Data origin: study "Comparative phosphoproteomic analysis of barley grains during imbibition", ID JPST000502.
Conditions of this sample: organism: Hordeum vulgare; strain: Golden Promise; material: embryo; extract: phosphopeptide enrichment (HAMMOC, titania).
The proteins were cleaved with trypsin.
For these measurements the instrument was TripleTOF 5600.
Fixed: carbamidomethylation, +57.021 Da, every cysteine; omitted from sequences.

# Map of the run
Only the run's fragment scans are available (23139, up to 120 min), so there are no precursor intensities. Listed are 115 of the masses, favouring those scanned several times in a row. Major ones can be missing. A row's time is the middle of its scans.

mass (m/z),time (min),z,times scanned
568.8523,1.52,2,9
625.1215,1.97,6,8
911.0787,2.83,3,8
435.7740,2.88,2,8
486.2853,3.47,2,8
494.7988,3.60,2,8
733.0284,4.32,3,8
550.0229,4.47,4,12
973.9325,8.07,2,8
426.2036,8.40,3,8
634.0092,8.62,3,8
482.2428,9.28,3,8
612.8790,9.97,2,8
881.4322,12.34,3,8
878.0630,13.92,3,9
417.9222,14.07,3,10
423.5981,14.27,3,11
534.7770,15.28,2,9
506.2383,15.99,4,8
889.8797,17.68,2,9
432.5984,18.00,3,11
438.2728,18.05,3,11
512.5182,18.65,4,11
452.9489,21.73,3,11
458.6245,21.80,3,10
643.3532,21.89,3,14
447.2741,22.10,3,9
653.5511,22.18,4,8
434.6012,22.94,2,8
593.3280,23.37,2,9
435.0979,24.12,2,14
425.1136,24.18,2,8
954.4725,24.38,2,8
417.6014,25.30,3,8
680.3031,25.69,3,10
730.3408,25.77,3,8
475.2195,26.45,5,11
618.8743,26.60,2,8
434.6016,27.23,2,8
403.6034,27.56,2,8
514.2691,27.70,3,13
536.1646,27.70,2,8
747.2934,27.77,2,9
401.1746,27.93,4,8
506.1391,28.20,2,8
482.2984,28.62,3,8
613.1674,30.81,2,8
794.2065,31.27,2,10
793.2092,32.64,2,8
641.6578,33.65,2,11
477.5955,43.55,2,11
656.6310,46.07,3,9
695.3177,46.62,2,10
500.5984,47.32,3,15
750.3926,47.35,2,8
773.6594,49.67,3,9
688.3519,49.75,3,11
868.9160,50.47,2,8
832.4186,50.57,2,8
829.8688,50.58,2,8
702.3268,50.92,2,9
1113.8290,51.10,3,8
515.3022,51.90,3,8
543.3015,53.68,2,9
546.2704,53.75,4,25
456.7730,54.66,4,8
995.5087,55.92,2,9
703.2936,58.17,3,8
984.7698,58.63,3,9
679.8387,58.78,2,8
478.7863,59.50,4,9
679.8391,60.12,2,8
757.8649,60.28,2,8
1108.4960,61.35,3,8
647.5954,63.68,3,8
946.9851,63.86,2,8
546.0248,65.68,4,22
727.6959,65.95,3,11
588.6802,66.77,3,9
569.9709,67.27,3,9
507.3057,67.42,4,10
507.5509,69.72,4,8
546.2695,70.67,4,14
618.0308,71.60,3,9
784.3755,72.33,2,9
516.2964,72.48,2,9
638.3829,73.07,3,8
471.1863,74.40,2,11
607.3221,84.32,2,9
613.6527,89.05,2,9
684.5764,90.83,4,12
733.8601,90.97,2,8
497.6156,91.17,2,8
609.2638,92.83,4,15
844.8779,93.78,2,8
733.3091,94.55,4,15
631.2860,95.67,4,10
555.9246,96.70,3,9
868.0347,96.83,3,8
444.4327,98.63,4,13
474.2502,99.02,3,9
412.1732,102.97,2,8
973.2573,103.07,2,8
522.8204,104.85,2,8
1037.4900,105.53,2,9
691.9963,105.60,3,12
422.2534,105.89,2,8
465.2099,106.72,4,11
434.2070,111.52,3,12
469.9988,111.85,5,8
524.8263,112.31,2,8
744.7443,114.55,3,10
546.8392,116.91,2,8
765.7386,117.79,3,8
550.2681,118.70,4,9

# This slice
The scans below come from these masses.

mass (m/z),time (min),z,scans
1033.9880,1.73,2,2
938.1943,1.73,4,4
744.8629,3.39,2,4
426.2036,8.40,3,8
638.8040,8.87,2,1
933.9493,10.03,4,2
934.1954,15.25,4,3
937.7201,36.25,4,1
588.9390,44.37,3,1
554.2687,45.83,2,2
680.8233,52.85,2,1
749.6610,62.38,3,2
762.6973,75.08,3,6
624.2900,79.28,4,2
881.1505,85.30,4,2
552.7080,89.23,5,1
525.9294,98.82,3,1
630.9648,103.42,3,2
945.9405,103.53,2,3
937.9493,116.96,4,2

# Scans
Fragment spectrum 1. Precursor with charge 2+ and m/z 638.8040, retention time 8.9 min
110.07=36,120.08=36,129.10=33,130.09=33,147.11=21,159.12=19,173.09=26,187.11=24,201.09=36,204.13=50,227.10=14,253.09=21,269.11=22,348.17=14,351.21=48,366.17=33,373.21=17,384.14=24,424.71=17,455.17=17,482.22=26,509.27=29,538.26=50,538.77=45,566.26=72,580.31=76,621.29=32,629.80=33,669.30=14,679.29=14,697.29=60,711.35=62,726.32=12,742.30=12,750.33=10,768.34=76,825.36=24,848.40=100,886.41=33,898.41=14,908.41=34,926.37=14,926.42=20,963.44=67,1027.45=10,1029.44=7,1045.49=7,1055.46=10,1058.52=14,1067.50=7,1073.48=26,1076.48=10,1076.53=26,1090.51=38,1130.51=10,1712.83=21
Likeliest peptide: AELDHMAGTFGK [0.99]
Peaks accounted for:
848.40 → y(8)
580.31 → y(6)
768.34 → b(7)
566.26 → b(5)
963.44 → y(9)
711.35 → y(7)
697.29 → b(6)
204.13 → y(2)
351.21 → y(3)
538.77 → y(10)²⁺
120.08 → Imm-F
110.07 → Imm-H
201.09 → b(2)
908.41 → b(9)-H2O
130.09 → y(1)-NH3
129.10 → y(1)-H2O
629.80 → parent-H2O²⁺
509.27 → y(5)
482.22 → y(9)²⁺
173.09 → a(2)
1073.48 → b(10)
1076.53 → y(10)
187.11 → y(2)-NH3
384.14 → internal-DHM
825.36 → b(8)
147.11 → y(1)
253.09 → internal-DH
424.71 → y(8)²⁺
455.17 → internal-DHMA
669.30 → a(6)
679.29 → b(6)-H2O
1058.52 → y(10)-H2O
1055.46 → b(10)-H2O
750.33 → b(7)-H2O
1130.51 → b(11)

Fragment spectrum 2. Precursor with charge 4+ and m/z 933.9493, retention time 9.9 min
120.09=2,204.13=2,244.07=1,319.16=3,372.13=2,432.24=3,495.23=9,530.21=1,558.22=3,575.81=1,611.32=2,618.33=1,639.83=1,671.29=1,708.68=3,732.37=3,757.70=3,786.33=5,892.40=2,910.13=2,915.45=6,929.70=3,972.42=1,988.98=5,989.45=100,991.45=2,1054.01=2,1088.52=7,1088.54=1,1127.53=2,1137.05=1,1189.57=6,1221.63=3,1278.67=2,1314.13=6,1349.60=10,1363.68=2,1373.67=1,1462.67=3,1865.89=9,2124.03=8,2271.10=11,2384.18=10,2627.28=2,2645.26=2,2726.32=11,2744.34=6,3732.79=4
Likeliest peptide: HTKPGILSMANAGPNTNGSQFFICTVPCNWLDGK [0.90]
Peaks accounted for:
989.45 → y(8)
2726.32 → b(26)-H2O
2271.10 → b(22)
2384.18 → b(23)
1349.60 → y(11)
495.23 → y(8)²⁺
2124.03 → b(21)
1088.52 → y(9)
1189.57 → y(10)
2744.34 → b(26)
1314.13 → b(25)-H2O²⁺
915.45 → b(26)³⁺
988.98 → b(20)²⁺
786.33 → internal-PCNWLD
3732.79 → parent
319.16 → y(3)
1462.67 → y(12)
708.68 → b(21)³⁺
757.70 → b(22)³⁺
732.37 → y(6)
929.70 → parent-NH3⁴⁺
432.24 → y(4)
1221.63 → b(12)
372.13 → internal-PCN
892.40 → y(7)
2645.26 → b(25)
611.32 → b(12)²⁺
2627.28 → b(25)-H2O
1278.67 → b(13)
1127.53 → b(22)-NH3²⁺
1363.68 → b(26)-H2O²⁺
1054.01 → b(21)-NH3²⁺
204.13 → y(2)
618.33 → y(5)
671.29 → internal-PCNWL
575.81 → b(11)²⁺
639.83 → b(13)²⁺
972.42 → y(8)-NH3

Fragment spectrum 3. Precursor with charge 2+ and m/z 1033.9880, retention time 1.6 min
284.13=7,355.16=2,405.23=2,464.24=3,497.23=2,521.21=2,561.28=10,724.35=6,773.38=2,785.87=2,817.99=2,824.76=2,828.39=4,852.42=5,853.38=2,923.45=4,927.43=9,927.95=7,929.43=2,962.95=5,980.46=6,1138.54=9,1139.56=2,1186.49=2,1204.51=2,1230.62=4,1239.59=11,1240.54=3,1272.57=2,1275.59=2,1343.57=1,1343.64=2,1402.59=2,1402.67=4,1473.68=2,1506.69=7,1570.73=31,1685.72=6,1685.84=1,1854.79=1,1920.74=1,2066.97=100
Likeliest peptide: AAAPADPAYTGTGAGAYPTTDK [0.99]
Peaks accounted for:
2066.97 → parent
1570.73 → y(16)
1239.59 → y(13)
561.28 → y(5)
927.43 → y(19)²⁺
1138.54 → y(12)
1506.69 → b(17)
724.35 → y(6)
980.46 → y(10)
852.42 → y(8)
962.95 → y(20)²⁺
923.45 → y(9)
828.39 → b(9)
1402.67 → y(14)
464.24 → y(4)
355.16 → internal-APAD
497.23 → b(6)
785.87 → y(16)²⁺
929.43 → b(10)
1272.57 → b(15)
1343.64 → b(16)
1473.68 → y(15)

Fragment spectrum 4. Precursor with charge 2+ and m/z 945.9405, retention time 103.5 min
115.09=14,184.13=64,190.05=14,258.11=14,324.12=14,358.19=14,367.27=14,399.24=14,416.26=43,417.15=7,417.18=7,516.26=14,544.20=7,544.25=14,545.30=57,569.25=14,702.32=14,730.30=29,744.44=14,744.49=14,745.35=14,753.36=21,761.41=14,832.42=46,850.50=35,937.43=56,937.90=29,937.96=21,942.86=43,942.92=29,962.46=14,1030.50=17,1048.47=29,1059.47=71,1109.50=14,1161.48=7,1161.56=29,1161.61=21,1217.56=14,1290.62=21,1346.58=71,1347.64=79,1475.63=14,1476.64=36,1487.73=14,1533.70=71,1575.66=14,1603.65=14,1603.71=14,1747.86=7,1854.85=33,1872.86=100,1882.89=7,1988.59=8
Likeliest peptide: NSRGEGEISEASEEQIR [0.99]
Peaks accounted for:
1347.64 → y(12)
1059.47 → b(10)
1346.58 → b(13)
1533.70 → y(14)
545.30 → y(4)
937.43 → parent-NH3²⁺
832.42 → y(7)
416.26 → y(3)
1048.47 → y(9)
1161.56 → y(10)
730.30 → b(7)
1290.62 → y(11)
1030.50 → y(9)-H2O
399.24 → y(3)-NH3
516.26 → a(5)
544.25 → b(5)
702.32 → a(7)
1217.56 → b(12)
1475.63 → b(14)
1603.71 → b(15)

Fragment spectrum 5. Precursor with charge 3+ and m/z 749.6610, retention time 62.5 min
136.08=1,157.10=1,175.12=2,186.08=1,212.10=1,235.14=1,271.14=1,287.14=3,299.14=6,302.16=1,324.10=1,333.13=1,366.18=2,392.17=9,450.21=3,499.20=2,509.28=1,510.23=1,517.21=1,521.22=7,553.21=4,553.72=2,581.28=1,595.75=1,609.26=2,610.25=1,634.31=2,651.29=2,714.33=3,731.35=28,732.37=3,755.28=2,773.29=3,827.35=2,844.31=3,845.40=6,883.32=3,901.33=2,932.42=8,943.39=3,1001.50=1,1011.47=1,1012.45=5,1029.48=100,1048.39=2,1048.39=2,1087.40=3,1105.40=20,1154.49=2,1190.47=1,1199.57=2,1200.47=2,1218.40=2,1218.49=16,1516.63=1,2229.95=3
Likeliest peptide: GVDFDVVEAPLEDRM[Oxidation]MNMY [0.30]; alternatively GVDFDVVEAPLEDRMMNM[Oxidation]Y [0.20]; alternatively GVDFDVVEAPLEDRMM[Oxidation]NMY [0.20]; alternatively something unlisted [0.30]
Same sequence; the site is what is uncertain.
Fragments explained for the first candidate:
1029.48 → b(10)
1105.40 → y(8)
1218.49 → y(9)
932.42 → b(9)
845.40 → b(15)²⁺
553.21 → y(8)²⁺
732.37 → b(7)
1087.40 → y(8)-H2O
844.31 → y(6)-NH3
1200.47 → y(9)-H2O
1154.49 → y(9)-CH4SO
136.08 → Imm-Y
1011.47 → b(10)-H2O
157.10 → b(2)

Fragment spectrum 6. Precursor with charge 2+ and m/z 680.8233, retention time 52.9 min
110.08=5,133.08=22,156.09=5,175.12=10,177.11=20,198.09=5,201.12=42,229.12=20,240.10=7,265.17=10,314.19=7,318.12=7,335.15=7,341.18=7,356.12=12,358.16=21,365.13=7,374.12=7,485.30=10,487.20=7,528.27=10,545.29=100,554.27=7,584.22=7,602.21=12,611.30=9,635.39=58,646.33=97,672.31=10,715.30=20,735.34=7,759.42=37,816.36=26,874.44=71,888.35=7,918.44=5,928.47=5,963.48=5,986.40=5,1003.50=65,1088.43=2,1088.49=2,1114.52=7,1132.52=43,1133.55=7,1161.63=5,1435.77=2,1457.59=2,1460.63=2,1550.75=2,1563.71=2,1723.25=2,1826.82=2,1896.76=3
Likeliest peptide: DIEEDITPLCR [0.99]
Peaks accounted for:
545.29 → y(4)
646.33 → y(5)
874.44 → y(7)
1003.50 → y(8)
1132.52 → y(9)
759.42 → y(6)
816.36 → b(7)
358.16 → b(3)
715.30 → b(6)
229.12 → b(2)
175.12 → y(1)
672.31 → parent-NH3²⁺
487.20 → b(4)
1114.52 → y(9)-H2O
318.12 → y(2)-NH3
335.15 → y(2)
374.12 → internal-EED
584.22 → b(5)-H2O

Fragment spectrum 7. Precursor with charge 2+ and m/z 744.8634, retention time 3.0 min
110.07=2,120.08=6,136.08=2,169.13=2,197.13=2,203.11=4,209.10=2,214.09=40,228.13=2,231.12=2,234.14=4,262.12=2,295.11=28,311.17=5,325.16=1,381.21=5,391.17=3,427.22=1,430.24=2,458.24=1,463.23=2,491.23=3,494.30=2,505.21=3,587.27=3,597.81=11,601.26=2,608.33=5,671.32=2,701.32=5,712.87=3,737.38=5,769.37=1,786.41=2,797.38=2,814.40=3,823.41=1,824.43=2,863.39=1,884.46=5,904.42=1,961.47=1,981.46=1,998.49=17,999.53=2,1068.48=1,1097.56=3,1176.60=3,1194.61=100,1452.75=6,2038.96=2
Likeliest peptide: unknown

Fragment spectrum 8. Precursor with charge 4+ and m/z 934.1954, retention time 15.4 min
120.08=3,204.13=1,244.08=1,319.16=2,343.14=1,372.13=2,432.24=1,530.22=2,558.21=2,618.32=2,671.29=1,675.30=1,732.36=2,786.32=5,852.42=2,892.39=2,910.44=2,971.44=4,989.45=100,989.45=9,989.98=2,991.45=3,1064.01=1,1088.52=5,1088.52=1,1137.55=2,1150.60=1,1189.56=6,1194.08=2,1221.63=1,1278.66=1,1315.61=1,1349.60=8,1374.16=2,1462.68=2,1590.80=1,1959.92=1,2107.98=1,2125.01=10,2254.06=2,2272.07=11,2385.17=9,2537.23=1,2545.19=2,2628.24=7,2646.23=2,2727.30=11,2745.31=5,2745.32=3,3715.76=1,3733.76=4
Compared with scan 2, the neutral mass is about 0.98 Da heavier. The peaks in common include scan 2's y(4), y(5), y(7), y(8), y(9), y(10), y(11) and y(12). Moved by the same mass: that scan's b(21) to 2125.01, b(22) to 2272.07, b(23) to 2385.17, b(25) to 2646.23, b(26) to 2745.31.
Likeliest peptide: HTKPGILSMANAGPNTN[Deamidated]GSQFFICTVPCNWLDGK [0.80]; alternatively something unlisted [0.20]
Peaks accounted for:
2272.07 → b(22)
2727.30 → b(26)-H2O
2125.01 → b(21)
2385.17 → b(23)
989.45 → y(8)
1349.60 → y(11)
2628.24 → b(25)-H2O
1189.56 → y(10)
2745.31 → b(26)
1088.52 → y(9)
786.32 → internal-PCNWLD
3733.76 → parent
971.44 → y(8)-H2O
120.08 → Imm-F
2254.06 → b(22)-H2O
319.16 → y(3)
2646.23 → b(25)
892.39 → y(7)
558.21 → internal-PCNW
2545.19 → b(24)
1462.68 → y(12)
618.32 → y(5)
372.13 → internal-PCN
432.24 → y(4)
1278.66 → b(13)
1959.92 → b(20)-H2O
675.30 → y(11)²⁺
1590.80 → b(16)
671.29 → internal-PCNWL
1221.63 → b(12)
204.13 → y(2)
1150.60 → b(11)
2107.98 → b(21)-NH3

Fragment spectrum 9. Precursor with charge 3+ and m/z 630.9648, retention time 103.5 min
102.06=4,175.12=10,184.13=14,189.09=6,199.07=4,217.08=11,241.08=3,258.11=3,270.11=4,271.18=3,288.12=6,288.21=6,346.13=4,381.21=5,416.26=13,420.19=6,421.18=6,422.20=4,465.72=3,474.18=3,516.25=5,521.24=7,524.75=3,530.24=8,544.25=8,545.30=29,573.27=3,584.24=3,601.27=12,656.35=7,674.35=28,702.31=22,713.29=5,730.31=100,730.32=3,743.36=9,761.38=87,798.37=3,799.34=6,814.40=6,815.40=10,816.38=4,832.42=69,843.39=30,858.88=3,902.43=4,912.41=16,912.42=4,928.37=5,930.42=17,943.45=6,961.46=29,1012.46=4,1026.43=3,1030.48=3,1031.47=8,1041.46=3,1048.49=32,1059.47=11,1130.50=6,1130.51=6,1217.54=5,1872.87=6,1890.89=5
Same neutral mass as scan 4, at another charge and at about the same time. Shared peaks include scan 4's b(5), b(7), b(10), b(12), y(3), y(4), y(7) and y(9).
Likeliest peptide: NSRGEGEISEASEEQIR [0.99]
Peaks accounted for:
730.31 → b(7)
761.38 → y(6)
832.42 → y(7)
1048.49 → y(9)
843.39 → b(8)
545.30 → y(4)
961.46 → y(8)
674.35 → y(5)
702.31 → a(7)
930.42 → b(9)
416.26 → y(3)
601.27 → b(6)
217.08 → internal-SE
1059.47 → b(10)
815.40 → y(7)-NH3
175.12 → y(1)
743.36 → y(6)-H2O
544.25 → b(5)
530.24 → b(10)²⁺
1031.47 → y(9)-NH3
521.24 → b(10)-H2O²⁺
288.12 → internal-SEA
943.45 → y(8)-H2O
288.21 → y(2)
189.09 → internal-SE-CO
1130.51 → b(11)
814.40 → y(7)-H2O
1217.54 → b(12)
516.25 → a(5)
713.29 → b(7)-NH3
1890.89 → parent
902.43 → a(9)
422.20 → b(8)²⁺
199.07 → internal-SE-H2O
270.11 → internal-SEA-H2O
346.13 → internal-SEE
912.42 → b(9)-H2O
1030.48 → y(9)-H2O
271.18 → y(2)-NH3
465.72 → b(9)²⁺
474.18 → internal-SEEQ
524.75 → y(9)²⁺
584.24 → b(6)-NH3
858.88 → b(16)²⁺
1041.46 → b(10)-H2O
730.32 → y(13)-NH3²⁺
258.11 → internal-EQ

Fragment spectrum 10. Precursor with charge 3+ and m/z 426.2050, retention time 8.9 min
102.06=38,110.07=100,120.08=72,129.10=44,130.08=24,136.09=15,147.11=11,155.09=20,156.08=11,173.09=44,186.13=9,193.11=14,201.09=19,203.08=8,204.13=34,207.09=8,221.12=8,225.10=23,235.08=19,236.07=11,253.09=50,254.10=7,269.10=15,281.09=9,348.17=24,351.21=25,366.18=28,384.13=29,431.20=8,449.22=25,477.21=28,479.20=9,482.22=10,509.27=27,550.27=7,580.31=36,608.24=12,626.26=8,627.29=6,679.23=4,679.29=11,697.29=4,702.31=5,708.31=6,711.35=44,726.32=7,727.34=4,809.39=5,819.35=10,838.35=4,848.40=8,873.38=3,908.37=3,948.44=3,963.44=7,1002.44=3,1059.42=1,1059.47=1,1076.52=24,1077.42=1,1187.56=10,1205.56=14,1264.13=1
Same neutral mass as scan 1, at another charge and at about the same time. The peaks in common include that scan's y(3), y(5), y(6), y(7), y(8), y(9), y(9)²⁺ and y(10).
Likeliest peptide: AELDHMAGTFGK [0.99]
Peaks accounted for:
110.07 → Imm-H
120.08 → Imm-F
253.09 → internal-DH
129.10 → y(1)-H2O
173.09 → a(2)
711.35 → y(7)
102.06 → Imm-E
580.31 → y(6)
204.13 → y(2)
384.13 → internal-DHM
509.27 → y(5)
351.21 → y(3)
130.08 → y(1)-NH3
1076.52 → y(10)
225.10 → internal-DH-CO
201.09 → b(2)
1205.56 → y(11)
147.11 → y(1)
679.29 → b(6)-H2O
1187.56 → y(11)-H2O
482.22 → y(9)²⁺
848.40 → y(8)
963.44 → y(9)
697.29 → b(6)

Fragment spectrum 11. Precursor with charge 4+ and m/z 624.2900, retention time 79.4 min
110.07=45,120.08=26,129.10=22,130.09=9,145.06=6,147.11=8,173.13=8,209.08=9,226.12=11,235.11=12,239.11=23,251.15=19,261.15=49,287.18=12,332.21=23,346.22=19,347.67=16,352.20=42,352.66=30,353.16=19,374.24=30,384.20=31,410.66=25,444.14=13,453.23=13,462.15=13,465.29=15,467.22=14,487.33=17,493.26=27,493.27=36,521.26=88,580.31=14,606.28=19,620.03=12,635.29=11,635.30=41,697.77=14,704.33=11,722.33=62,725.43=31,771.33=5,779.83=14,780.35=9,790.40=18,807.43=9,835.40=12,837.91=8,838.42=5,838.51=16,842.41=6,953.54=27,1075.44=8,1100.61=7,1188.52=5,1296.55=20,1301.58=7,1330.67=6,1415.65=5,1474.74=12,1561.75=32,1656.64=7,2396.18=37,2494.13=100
Likeliest peptide: RSAS[Phospho]HNSLSGSDDFDLTHLLNK [0.50]; alternatively RS[Phospho]ASHNSLSGSDDFDLTHLLNK [0.45]
Same sequence; the site is what is uncertain.
Fragments explained for the first candidate:
2494.13 → parent
521.26 → y(14)³⁺
722.33 → b(7)-H3PO4
110.07 → Imm-H
635.30 → b(6)-H3PO4
1561.75 → y(14)
384.20 → b(4)-H3PO4
725.43 → y(6)
374.24 → y(3)
953.54 → y(8)
120.08 → Imm-F
410.66 → b(7)²⁺
239.11 → internal-TH
129.10 → y(1)-H2O
1296.55 → b(13)-H3PO4
487.33 → y(4)
838.51 → y(7)
465.29 → internal-LTHL
467.22 → internal-DLTH
697.77 → b(13)²⁺
779.83 → b(15)-H3PO4²⁺
620.03 → parent-NH3⁴⁺
1474.74 → y(13)
287.18 → a(3)
835.40 → b(8)-H3PO4
130.09 → y(1)-NH3
147.11 → y(1)
837.91 → y(15)²⁺
1656.64 → b(15)
1100.61 → y(9)
1330.67 → y(11)

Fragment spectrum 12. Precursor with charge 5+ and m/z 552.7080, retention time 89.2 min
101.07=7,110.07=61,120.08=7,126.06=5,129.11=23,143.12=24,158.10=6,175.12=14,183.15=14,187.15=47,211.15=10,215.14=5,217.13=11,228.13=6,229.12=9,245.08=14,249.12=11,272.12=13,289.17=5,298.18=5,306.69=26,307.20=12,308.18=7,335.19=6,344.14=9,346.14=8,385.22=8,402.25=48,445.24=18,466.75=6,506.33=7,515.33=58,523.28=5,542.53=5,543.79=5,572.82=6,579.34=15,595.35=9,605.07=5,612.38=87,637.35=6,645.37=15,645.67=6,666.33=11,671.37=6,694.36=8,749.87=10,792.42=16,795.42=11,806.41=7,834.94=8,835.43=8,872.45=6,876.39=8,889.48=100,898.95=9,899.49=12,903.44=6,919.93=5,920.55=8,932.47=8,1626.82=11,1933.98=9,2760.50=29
Likeliest peptide: TLKDEVASMDRRPLLDLGHPLLNR [0.90]
Peaks accounted for:
612.38 → y(5)
110.07 → Imm-H
515.33 → y(4)
402.25 → y(3)
187.15 → a(2)
306.69 → y(5)²⁺
175.12 → y(1)
344.14 → internal-DEV
595.35 → y(5)-NH3
385.22 → y(3)-NH3
215.14 → b(2)
289.17 → y(2)

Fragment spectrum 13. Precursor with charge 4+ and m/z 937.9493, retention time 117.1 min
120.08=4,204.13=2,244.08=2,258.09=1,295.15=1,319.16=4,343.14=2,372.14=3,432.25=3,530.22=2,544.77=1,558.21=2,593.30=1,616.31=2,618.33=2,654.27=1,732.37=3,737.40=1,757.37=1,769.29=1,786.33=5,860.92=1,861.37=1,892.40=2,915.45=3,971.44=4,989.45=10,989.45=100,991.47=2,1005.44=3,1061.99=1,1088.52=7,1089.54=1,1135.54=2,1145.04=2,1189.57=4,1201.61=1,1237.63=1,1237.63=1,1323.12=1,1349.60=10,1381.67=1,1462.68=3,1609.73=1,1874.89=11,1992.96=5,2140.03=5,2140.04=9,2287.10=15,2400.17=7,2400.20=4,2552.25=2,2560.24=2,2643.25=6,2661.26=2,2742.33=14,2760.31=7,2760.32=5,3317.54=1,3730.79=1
Compared with scan 2, the neutral mass is about 16.00 Da heavier. Shared peaks include that scan's y(5), y(6), y(7), y(8), y(9), y(10), y(11) and y(12). Moved by the same mass: scan 2's b(12) to 1237.63, b(21) to 2140.03, b(22) to 2287.10, b(23) to 2400.17, b(25) to 2661.26.
Likeliest peptide: HTKPGILSM[Oxidation]ANAGPNTNGSQFFICTVPCNWLDGK [0.90]
Peaks accounted for:
989.45 → y(8)
2287.10 → b(22)
2742.33 → b(26)-H2O
1874.89 → parent²⁺
1349.60 → y(11)
2400.17 → b(23)
1088.52 → y(9)
2643.25 → b(25)-H2O
786.33 → internal-PCNWLD
2760.32 → b(26)
1992.96 → b(20)
2140.03 → b(21)
120.08 → Imm-F
1189.57 → y(10)
971.44 → y(8)-H2O
319.16 → y(3)
732.37 → y(6)
1462.68 → y(12)
432.25 → y(4)
1135.54 → b(22)-NH3²⁺
892.40 → y(7)
2560.24 → b(24)
558.21 → internal-PCNW
618.33 → y(5)
2661.26 → b(25)
204.13 → y(2)
860.92 → b(17)²⁺
1061.99 → b(21)-NH3²⁺
258.09 → internal-PC
1609.73 → y(13)
593.30 → b(18)³⁺
3317.54 → b(30)
1237.63 → b(12)
544.77 → y(9)²⁺

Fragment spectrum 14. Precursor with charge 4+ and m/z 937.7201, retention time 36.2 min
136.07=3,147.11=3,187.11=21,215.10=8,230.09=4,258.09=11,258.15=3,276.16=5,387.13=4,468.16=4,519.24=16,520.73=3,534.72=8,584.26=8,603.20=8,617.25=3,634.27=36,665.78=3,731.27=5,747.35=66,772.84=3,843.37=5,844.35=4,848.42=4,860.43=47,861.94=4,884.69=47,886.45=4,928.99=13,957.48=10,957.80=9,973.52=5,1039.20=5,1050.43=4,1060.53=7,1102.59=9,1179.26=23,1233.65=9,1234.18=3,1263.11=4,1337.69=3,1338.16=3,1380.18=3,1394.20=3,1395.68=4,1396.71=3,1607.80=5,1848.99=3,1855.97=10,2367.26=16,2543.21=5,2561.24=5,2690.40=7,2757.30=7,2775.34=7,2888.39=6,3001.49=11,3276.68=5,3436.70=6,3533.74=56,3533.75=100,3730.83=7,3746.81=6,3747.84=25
Likeliest peptide: DVPCETDQLSHVYTLIIRPDATYSILIDNEEK [0.99]
Peaks accounted for:
3533.75 → y(30)
747.35 → y(6)
860.43 → y(7)
634.27 → y(5)
3747.84 → parent
187.11 → a(2)
519.24 → y(4)
2367.26 → y(20)
258.09 → internal-PC
3001.49 → b(26)
1233.65 → y(21)²⁺
1102.59 → y(19)²⁺
215.10 → b(2)
1060.53 → y(9)
2757.30 → b(24)-H2O
2775.34 → b(24)
2690.40 → y(23)
3436.70 → y(29)
2888.39 → b(25)
276.16 → y(2)
973.52 → y(8)
731.27 → internal-PCETDQ
1607.80 → y(14)
3276.68 → y(28)
1263.11 → b(22)²⁺
1395.68 → y(12)
387.13 → internal-PCE
230.09 → internal-PC-CO
258.15 → y(2)-H2O
617.25 → y(5)-NH3
136.07 → Imm-Y
772.84 → b(13)²⁺
147.11 → y(1)

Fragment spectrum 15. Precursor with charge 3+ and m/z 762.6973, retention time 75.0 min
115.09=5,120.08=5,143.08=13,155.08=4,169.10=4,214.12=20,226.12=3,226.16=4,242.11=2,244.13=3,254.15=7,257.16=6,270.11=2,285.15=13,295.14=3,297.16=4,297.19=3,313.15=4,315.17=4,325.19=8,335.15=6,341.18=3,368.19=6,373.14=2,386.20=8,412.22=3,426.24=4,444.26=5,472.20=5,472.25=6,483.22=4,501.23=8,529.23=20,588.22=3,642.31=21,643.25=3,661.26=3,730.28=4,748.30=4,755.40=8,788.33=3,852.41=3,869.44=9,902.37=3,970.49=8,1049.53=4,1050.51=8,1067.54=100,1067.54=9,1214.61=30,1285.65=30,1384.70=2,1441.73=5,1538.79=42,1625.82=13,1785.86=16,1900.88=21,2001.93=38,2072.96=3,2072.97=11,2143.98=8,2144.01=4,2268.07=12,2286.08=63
Likeliest peptide: AAAATDCSPGVAFPTNLLGHCR [0.99]
Peaks accounted for:
2286.08 → parent
1538.79 → y(14)
2001.93 → y(18)
1285.65 → y(11)
1214.61 → y(10)
642.31 → y(5)
1900.88 → y(17)
214.12 → b(3)
529.23 → y(4)
1785.86 → y(16)
285.15 → b(4)
1625.82 → y(15)
143.08 → b(2)
869.44 → y(7)
1067.54 → y(9)
1050.51 → y(9)-NH3
970.49 → y(8)
501.23 → b(6)
755.40 → y(6)
325.19 → internal-PGVA
386.20 → b(5)
254.15 → internal-PGV
257.16 → a(4)
368.19 → b(5)-H2O
472.25 → internal-PGVAF
335.15 → y(2)
120.08 → Imm-F
115.09 → a(2)
472.20 → y(3)
1441.73 → y(13)
1049.53 → y(9)-H2O
748.30 → b(8)
730.28 → b(8)-H2O
2144.01 → y(20)
313.15 → y(5)-NH3²⁺
155.08 → internal-PG
426.24 → internal-PTNL
483.22 → b(6)-H2O
315.17 → internal-AAAT
902.37 → b(10)
661.26 → b(7)
341.18 → internal-SPGV
2072.96 → y(19)
852.41 → y(7)-NH3
244.13 → internal-AAT
643.25 → b(7)-H2O
1384.70 → y(12)
242.11 → internal-SPG

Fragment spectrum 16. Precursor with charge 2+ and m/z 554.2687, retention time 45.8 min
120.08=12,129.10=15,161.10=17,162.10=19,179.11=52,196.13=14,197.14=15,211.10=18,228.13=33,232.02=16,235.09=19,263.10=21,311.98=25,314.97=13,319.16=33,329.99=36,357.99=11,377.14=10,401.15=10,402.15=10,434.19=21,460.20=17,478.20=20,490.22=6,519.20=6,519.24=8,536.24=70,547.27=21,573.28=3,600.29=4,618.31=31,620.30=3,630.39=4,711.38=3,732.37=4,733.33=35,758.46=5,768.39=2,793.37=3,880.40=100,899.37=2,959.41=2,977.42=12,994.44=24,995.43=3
Likeliest peptide: LNFDALN[Deamidated]GDK [0.99]
Peaks accounted for:
880.40 → y(8)
733.33 → y(7)
228.13 → b(2)
319.16 → y(3)
618.31 → y(6)
994.44 → y(9)
263.10 → internal-FD
434.19 → y(4)
547.27 → y(5)
211.10 → b(2)-NH3
129.10 → y(1)-H2O
977.42 → y(9)-NH3
120.08 → Imm-F
377.14 → internal-NFD
490.22 → b(4)
600.29 → y(6)-H2O

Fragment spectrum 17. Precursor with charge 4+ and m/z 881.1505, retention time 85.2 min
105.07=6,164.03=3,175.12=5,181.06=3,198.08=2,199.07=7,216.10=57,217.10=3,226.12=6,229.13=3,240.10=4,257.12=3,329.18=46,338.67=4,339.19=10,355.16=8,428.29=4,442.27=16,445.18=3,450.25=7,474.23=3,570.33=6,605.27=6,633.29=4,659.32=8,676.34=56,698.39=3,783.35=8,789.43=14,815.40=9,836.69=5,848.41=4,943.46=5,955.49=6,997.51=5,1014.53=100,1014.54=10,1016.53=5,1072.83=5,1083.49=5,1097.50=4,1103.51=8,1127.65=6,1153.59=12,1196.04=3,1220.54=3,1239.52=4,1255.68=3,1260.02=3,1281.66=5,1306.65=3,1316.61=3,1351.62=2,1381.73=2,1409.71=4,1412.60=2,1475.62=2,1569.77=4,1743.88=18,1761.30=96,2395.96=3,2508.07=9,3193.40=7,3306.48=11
Likeliest peptide: SQMFQQSSCHVLQ[Deamidated]QQCCQQLPQIPEQFR [0.15]; alternatively SQMFQ[Deamidated]QSSCHVLQQQCCQQLPQIPEQFR [0.15]; alternatively SQMFQQ[Deamidated]SSCHVLQQQCCQQLPQIPEQFR [0.15]; alternatively SQMFQQSSCHVLQQ[Deamidated]QCCQQLPQIPEQFR [0.15]; alternatively something unlisted [0.40]
Fragments explained for the first candidate:
1014.53 → y(8)
216.10 → b(2)
676.34 → y(5)
789.43 → y(6)
3306.48 → y(26)
2508.07 → b(20)
659.32 → y(5)-NH3
450.25 → y(3)
199.07 → b(2)-NH3
226.12 → internal-PQ
175.12 → y(1)
997.51 → y(8)-NH3
338.67 → y(5)²⁺
257.12 → internal-QQ
1255.68 → y(10)
229.13 → internal-QQ-CO
198.08 → b(2)-H2O

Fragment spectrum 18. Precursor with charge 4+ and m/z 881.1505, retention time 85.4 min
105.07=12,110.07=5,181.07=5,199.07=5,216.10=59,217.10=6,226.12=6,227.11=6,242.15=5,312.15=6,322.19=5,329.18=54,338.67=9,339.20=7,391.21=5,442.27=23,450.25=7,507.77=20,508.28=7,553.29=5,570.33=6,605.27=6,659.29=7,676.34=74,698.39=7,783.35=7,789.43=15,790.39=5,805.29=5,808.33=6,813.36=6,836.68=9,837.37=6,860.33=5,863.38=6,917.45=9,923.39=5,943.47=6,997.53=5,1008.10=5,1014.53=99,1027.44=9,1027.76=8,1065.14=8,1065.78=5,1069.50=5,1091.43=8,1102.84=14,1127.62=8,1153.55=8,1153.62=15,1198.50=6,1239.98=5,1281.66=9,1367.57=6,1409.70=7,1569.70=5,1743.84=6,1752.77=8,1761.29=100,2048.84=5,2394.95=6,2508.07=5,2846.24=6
Likeliest peptide: SQMFQQSSCHVLQ[Deamidated]QQCCQQLPQIPEQFR [0.15]; alternatively SQMFQQSSCHVLQQ[Deamidated]QCCQQLPQIPEQFR [0.15]; alternatively SQMFQQSSCHVLQQQ[Deamidated]CCQQLPQIPEQFR [0.15]; alternatively SQMFQQSSCHVLQQQCCQ[Deamidated]QLPQIPEQFR [0.15]; alternatively something unlisted [0.40]
Same sequence; the site is what is uncertain.
Fragments explained for the first candidate:
1761.29 → parent²⁺
1014.53 → y(8)
676.34 → y(5)
216.10 → b(2)
507.77 → y(8)²⁺
789.43 → y(6)
1102.84 → y(26)³⁺
338.67 → y(5)²⁺
1127.62 → y(9)
339.20 → internal-QLP
450.25 → y(3)
837.37 → b(7)
2394.95 → b(19)
2846.24 → b(23)
322.19 → y(2)
997.53 → y(8)-NH3
2508.07 → b(20)

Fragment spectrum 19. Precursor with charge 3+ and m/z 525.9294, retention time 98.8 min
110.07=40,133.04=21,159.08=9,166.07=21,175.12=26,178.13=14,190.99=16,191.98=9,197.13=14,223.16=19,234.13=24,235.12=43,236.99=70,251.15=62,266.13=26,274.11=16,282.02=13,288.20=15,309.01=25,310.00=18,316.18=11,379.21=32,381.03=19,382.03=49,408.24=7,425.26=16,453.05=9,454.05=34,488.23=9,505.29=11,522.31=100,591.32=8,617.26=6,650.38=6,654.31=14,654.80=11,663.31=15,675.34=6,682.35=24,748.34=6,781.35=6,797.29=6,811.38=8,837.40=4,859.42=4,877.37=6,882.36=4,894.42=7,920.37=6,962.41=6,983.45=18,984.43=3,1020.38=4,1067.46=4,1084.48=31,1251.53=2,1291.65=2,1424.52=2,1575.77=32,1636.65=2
Likeliest peptide: LHQITGDQ[Deamidated]CPHLR [0.99]
Peaks accounted for:
522.31 → y(4)
251.15 → b(2)
235.12 → internal-PH
110.07 → Imm-H
379.21 → b(3)
1575.77 → parent
1084.48 → y(9)
175.12 → y(1)
266.13 → internal-HQ
682.35 → y(5)
133.04 → Imm-C(cam)
223.16 → a(2)
983.45 → y(8)
425.26 → y(3)
288.20 → y(2)
663.31 → y(11)²⁺
654.31 → y(11)-H2O²⁺
505.29 → y(4)-NH3
654.80 → y(11)-NH3²⁺
488.23 → y(12)³⁺
811.38 → y(6)
894.42 → b(8)
408.24 → y(3)-NH3
1067.46 → y(9)-NH3

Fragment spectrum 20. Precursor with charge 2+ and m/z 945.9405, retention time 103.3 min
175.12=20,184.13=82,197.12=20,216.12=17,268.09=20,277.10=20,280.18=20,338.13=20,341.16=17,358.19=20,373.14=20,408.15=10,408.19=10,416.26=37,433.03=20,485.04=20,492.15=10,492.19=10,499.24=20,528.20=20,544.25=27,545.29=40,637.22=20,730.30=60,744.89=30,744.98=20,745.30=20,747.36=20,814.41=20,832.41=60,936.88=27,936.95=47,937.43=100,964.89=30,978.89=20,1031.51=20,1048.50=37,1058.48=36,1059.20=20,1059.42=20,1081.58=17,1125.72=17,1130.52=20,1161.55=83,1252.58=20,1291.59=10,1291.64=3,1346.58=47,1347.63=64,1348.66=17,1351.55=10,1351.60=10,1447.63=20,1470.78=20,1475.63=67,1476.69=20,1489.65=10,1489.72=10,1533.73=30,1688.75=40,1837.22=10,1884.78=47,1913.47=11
Same precursor as scan 4 and at about the same time. Recurring here: scan 4's b(7), b(13), b(14), y(3), y(7), y(10), y(12) and y(14).
Likeliest peptide: NSRGEGEISEASEEQIR [0.99]
Peaks accounted for:
937.43 → parent-NH3²⁺
1161.55 → y(10)
1475.63 → b(14)
1347.63 → y(12)
730.30 → b(7)
832.41 → y(7)
936.95 → parent-H2O²⁺
1346.58 → b(13)
416.26 → y(3)
1048.50 → y(9)
1533.73 → y(14)
544.25 → b(5)
814.41 → y(7)-H2O
175.12 → y(1)
358.19 → b(3)
373.14 → internal-GEGE
1130.52 → b(11)
1447.63 → a(14)
1476.69 → y(13)
341.16 → b(3)-NH3

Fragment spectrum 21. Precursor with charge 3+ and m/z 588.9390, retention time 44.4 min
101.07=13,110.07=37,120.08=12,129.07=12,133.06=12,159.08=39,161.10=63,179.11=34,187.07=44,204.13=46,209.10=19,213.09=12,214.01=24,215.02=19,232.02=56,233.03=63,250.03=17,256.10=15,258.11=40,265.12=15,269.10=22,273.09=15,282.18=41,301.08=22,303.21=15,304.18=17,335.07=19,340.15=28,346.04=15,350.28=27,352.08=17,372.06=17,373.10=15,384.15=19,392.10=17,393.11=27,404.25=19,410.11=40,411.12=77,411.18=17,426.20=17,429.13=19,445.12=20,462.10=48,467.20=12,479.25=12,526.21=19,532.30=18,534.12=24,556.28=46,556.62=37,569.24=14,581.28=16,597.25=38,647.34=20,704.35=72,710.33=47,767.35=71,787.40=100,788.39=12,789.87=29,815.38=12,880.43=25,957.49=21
Likeliest peptide: DAAMHALGLT[Phospho]GDQTVGK [0.99]
Peaks accounted for:
787.40 → y(8)-H3PO4
704.35 → y(7)
767.35 → b(8)
710.33 → b(7)
556.28 → parent-H3PO4³⁺
204.13 → y(2)
187.07 → b(2)
258.11 → b(3)
159.08 → a(2)
597.25 → b(6)
110.07 → Imm-H
789.87 → y(15)²⁺
880.43 → b(9)
957.49 → y(10)-H3PO4
647.34 → y(6)
209.10 → internal-HA
404.25 → y(4)
526.21 → b(5)
532.30 → y(5)
411.18 → internal-AAMH
303.21 → y(3)
479.25 → y(10)-H3PO4²⁺

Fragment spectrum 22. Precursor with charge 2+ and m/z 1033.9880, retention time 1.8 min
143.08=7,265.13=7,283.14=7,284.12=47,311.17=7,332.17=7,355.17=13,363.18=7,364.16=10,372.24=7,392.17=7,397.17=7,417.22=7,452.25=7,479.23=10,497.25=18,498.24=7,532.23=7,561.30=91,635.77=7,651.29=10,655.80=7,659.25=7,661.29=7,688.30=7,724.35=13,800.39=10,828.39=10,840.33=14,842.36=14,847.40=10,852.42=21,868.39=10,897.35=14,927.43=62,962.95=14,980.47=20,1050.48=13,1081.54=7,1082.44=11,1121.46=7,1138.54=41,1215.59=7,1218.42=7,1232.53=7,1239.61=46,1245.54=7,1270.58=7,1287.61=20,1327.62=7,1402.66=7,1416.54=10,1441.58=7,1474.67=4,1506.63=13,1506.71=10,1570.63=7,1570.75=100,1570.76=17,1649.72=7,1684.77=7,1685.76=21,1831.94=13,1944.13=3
Same precursor as scan 3 and at about the same time. The peaks in common include scan 3's y(8), y(10), y(12), y(13), y(14), y(16), y(19)²⁺ and y(20)²⁺.
Likeliest peptide: AAAPADPAYTGTGAGAYPTTDK [0.99]
Peaks accounted for:
1570.75 → y(16)
561.30 → y(5)
927.43 → y(19)²⁺
1239.61 → y(13)
1138.54 → y(12)
852.42 → y(8)
1685.76 → y(17)
980.47 → y(10)
962.95 → y(20)²⁺
355.17 → internal-APAD
724.35 → y(6)
1506.71 → b(17)
479.23 → b(6)-H2O
800.39 → a(9)
828.39 → b(9)
1081.54 → y(11)
143.08 → b(2)
311.17 → b(4)
1215.59 → b(14)
1402.66 → y(14)

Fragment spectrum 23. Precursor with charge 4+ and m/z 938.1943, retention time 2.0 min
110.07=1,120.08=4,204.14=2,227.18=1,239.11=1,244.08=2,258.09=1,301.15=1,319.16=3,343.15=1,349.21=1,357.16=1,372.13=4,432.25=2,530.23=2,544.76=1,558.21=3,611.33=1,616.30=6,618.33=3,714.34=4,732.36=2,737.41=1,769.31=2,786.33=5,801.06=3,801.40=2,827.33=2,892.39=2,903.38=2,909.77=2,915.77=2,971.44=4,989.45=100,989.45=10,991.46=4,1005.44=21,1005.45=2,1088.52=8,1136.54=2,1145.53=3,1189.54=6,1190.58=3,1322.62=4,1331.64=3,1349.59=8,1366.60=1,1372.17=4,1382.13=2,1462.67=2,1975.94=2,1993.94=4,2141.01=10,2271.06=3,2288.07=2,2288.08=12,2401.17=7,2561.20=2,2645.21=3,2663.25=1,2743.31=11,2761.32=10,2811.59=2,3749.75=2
Compared with scan 13, this peptide measures about 0.98 Da heavier. Recurring here: scan 13's y(6), y(7), y(8), y(9), y(9)²⁺, y(10), y(11) and y(12). Shifted by that mass: scan 13's b(20) to 1993.94, b(21) to 2141.01, b(22) to 2288.08, b(23) to 2401.17, b(24) to 2561.20.
Likeliest peptide: HTKPGILSM[Oxidation]ANAGPNTN[Deamidated]GSQFFICTVPCNWLDGK [0.55]; alternatively HTKPGILSM[Oxidation]ANAGPN[Deamidated]TNGSQFFICTVPCNWLDGK [0.10]; alternatively HTKPGILSM[Oxidation]AN[Deamidated]AGPNTNGSQFFICTVPCNWLDGK [0.10]; alternatively something unlisted [0.25]
Same sequence; the site is what is uncertain.
Fragments explained for the first candidate:
989.45 → y(8)
2288.08 → b(22)
2743.31 → b(26)-H2O
2761.32 → b(26)
2141.01 → b(21)
1349.59 → y(11)
1088.52 → y(9)
2401.17 → b(23)
1189.54 → y(10)
786.33 → internal-PCNWLD
1322.62 → b(25)-H2O²⁺
1993.94 → b(20)
372.13 → internal-PCN
1372.17 → b(26)-H2O²⁺
120.08 → Imm-F
971.44 → y(8)-H2O
714.34 → b(21)³⁺
319.16 → y(3)
801.06 → b(23)³⁺
2271.06 → b(22)-NH3
618.33 → y(5)
2645.21 → b(25)-NH3
1331.64 → b(25)²⁺
204.14 → y(2)
892.39 → y(7)
3749.75 → parent
1462.67 → y(12)
732.36 → y(6)
1975.94 → b(20)-H2O
2561.20 → b(24)
432.25 → y(4)
544.76 → y(9)²⁺
110.07 → Imm-H
239.11 → b(2)
258.09 → internal-PC
357.16 → internal-VPC
301.15 → y(3)-H2O
227.18 → internal-IL

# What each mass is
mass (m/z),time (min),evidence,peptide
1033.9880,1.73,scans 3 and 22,AAAPADPAYTGTGAGAYPTTDK
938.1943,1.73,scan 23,HTKPGILSM[Oxidation]ANAGPNTN[Deamidated]GSQFFICTVPCNWLDGK (uncertain)
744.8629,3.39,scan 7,not assigned
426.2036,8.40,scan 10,AELDHMAGTFGK
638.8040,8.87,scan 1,AELDHMAGTFGK
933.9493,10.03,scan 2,HTKPGILSMANAGPNTNGSQFFICTVPCNWLDGK
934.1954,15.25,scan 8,HTKPGILSMANAGPNTN[Deamidated]GSQFFICTVPCNWLDGK (uncertain)
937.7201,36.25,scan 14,DVPCETDQLSHVYTLIIRPDATYSILIDNEEK
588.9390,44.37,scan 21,DAAMHALGLT[Phospho]GDQTVGK
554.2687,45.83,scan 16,LNFDALN[Deamidated]GDK
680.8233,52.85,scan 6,DIEEDITPLCR
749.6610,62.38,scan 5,GVDFDVVEAPLEDRM[Oxidation]MNMY (only a guess)
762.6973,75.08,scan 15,AAAATDCSPGVAFPTNLLGHCR
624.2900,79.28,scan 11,RSAS[Phospho]HNSLSGSDDFDLTHLLNK (site uncertain)
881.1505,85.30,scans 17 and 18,SQMFQQSSCHVLQ[Deamidated]QQCCQQLPQIPEQFR (only a guess)
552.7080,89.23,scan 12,TLKDEVASMDRRPLLDLGHPLLNR
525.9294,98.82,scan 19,LHQITGDQ[Deamidated]CPHLR
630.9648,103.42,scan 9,NSRGEGEISEASEEQIR
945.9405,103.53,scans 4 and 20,NSRGEGEISEASEEQIR
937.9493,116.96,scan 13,HTKPGILSM[Oxidation]ANAGPNTNGSQFFICTVPCNWLDGK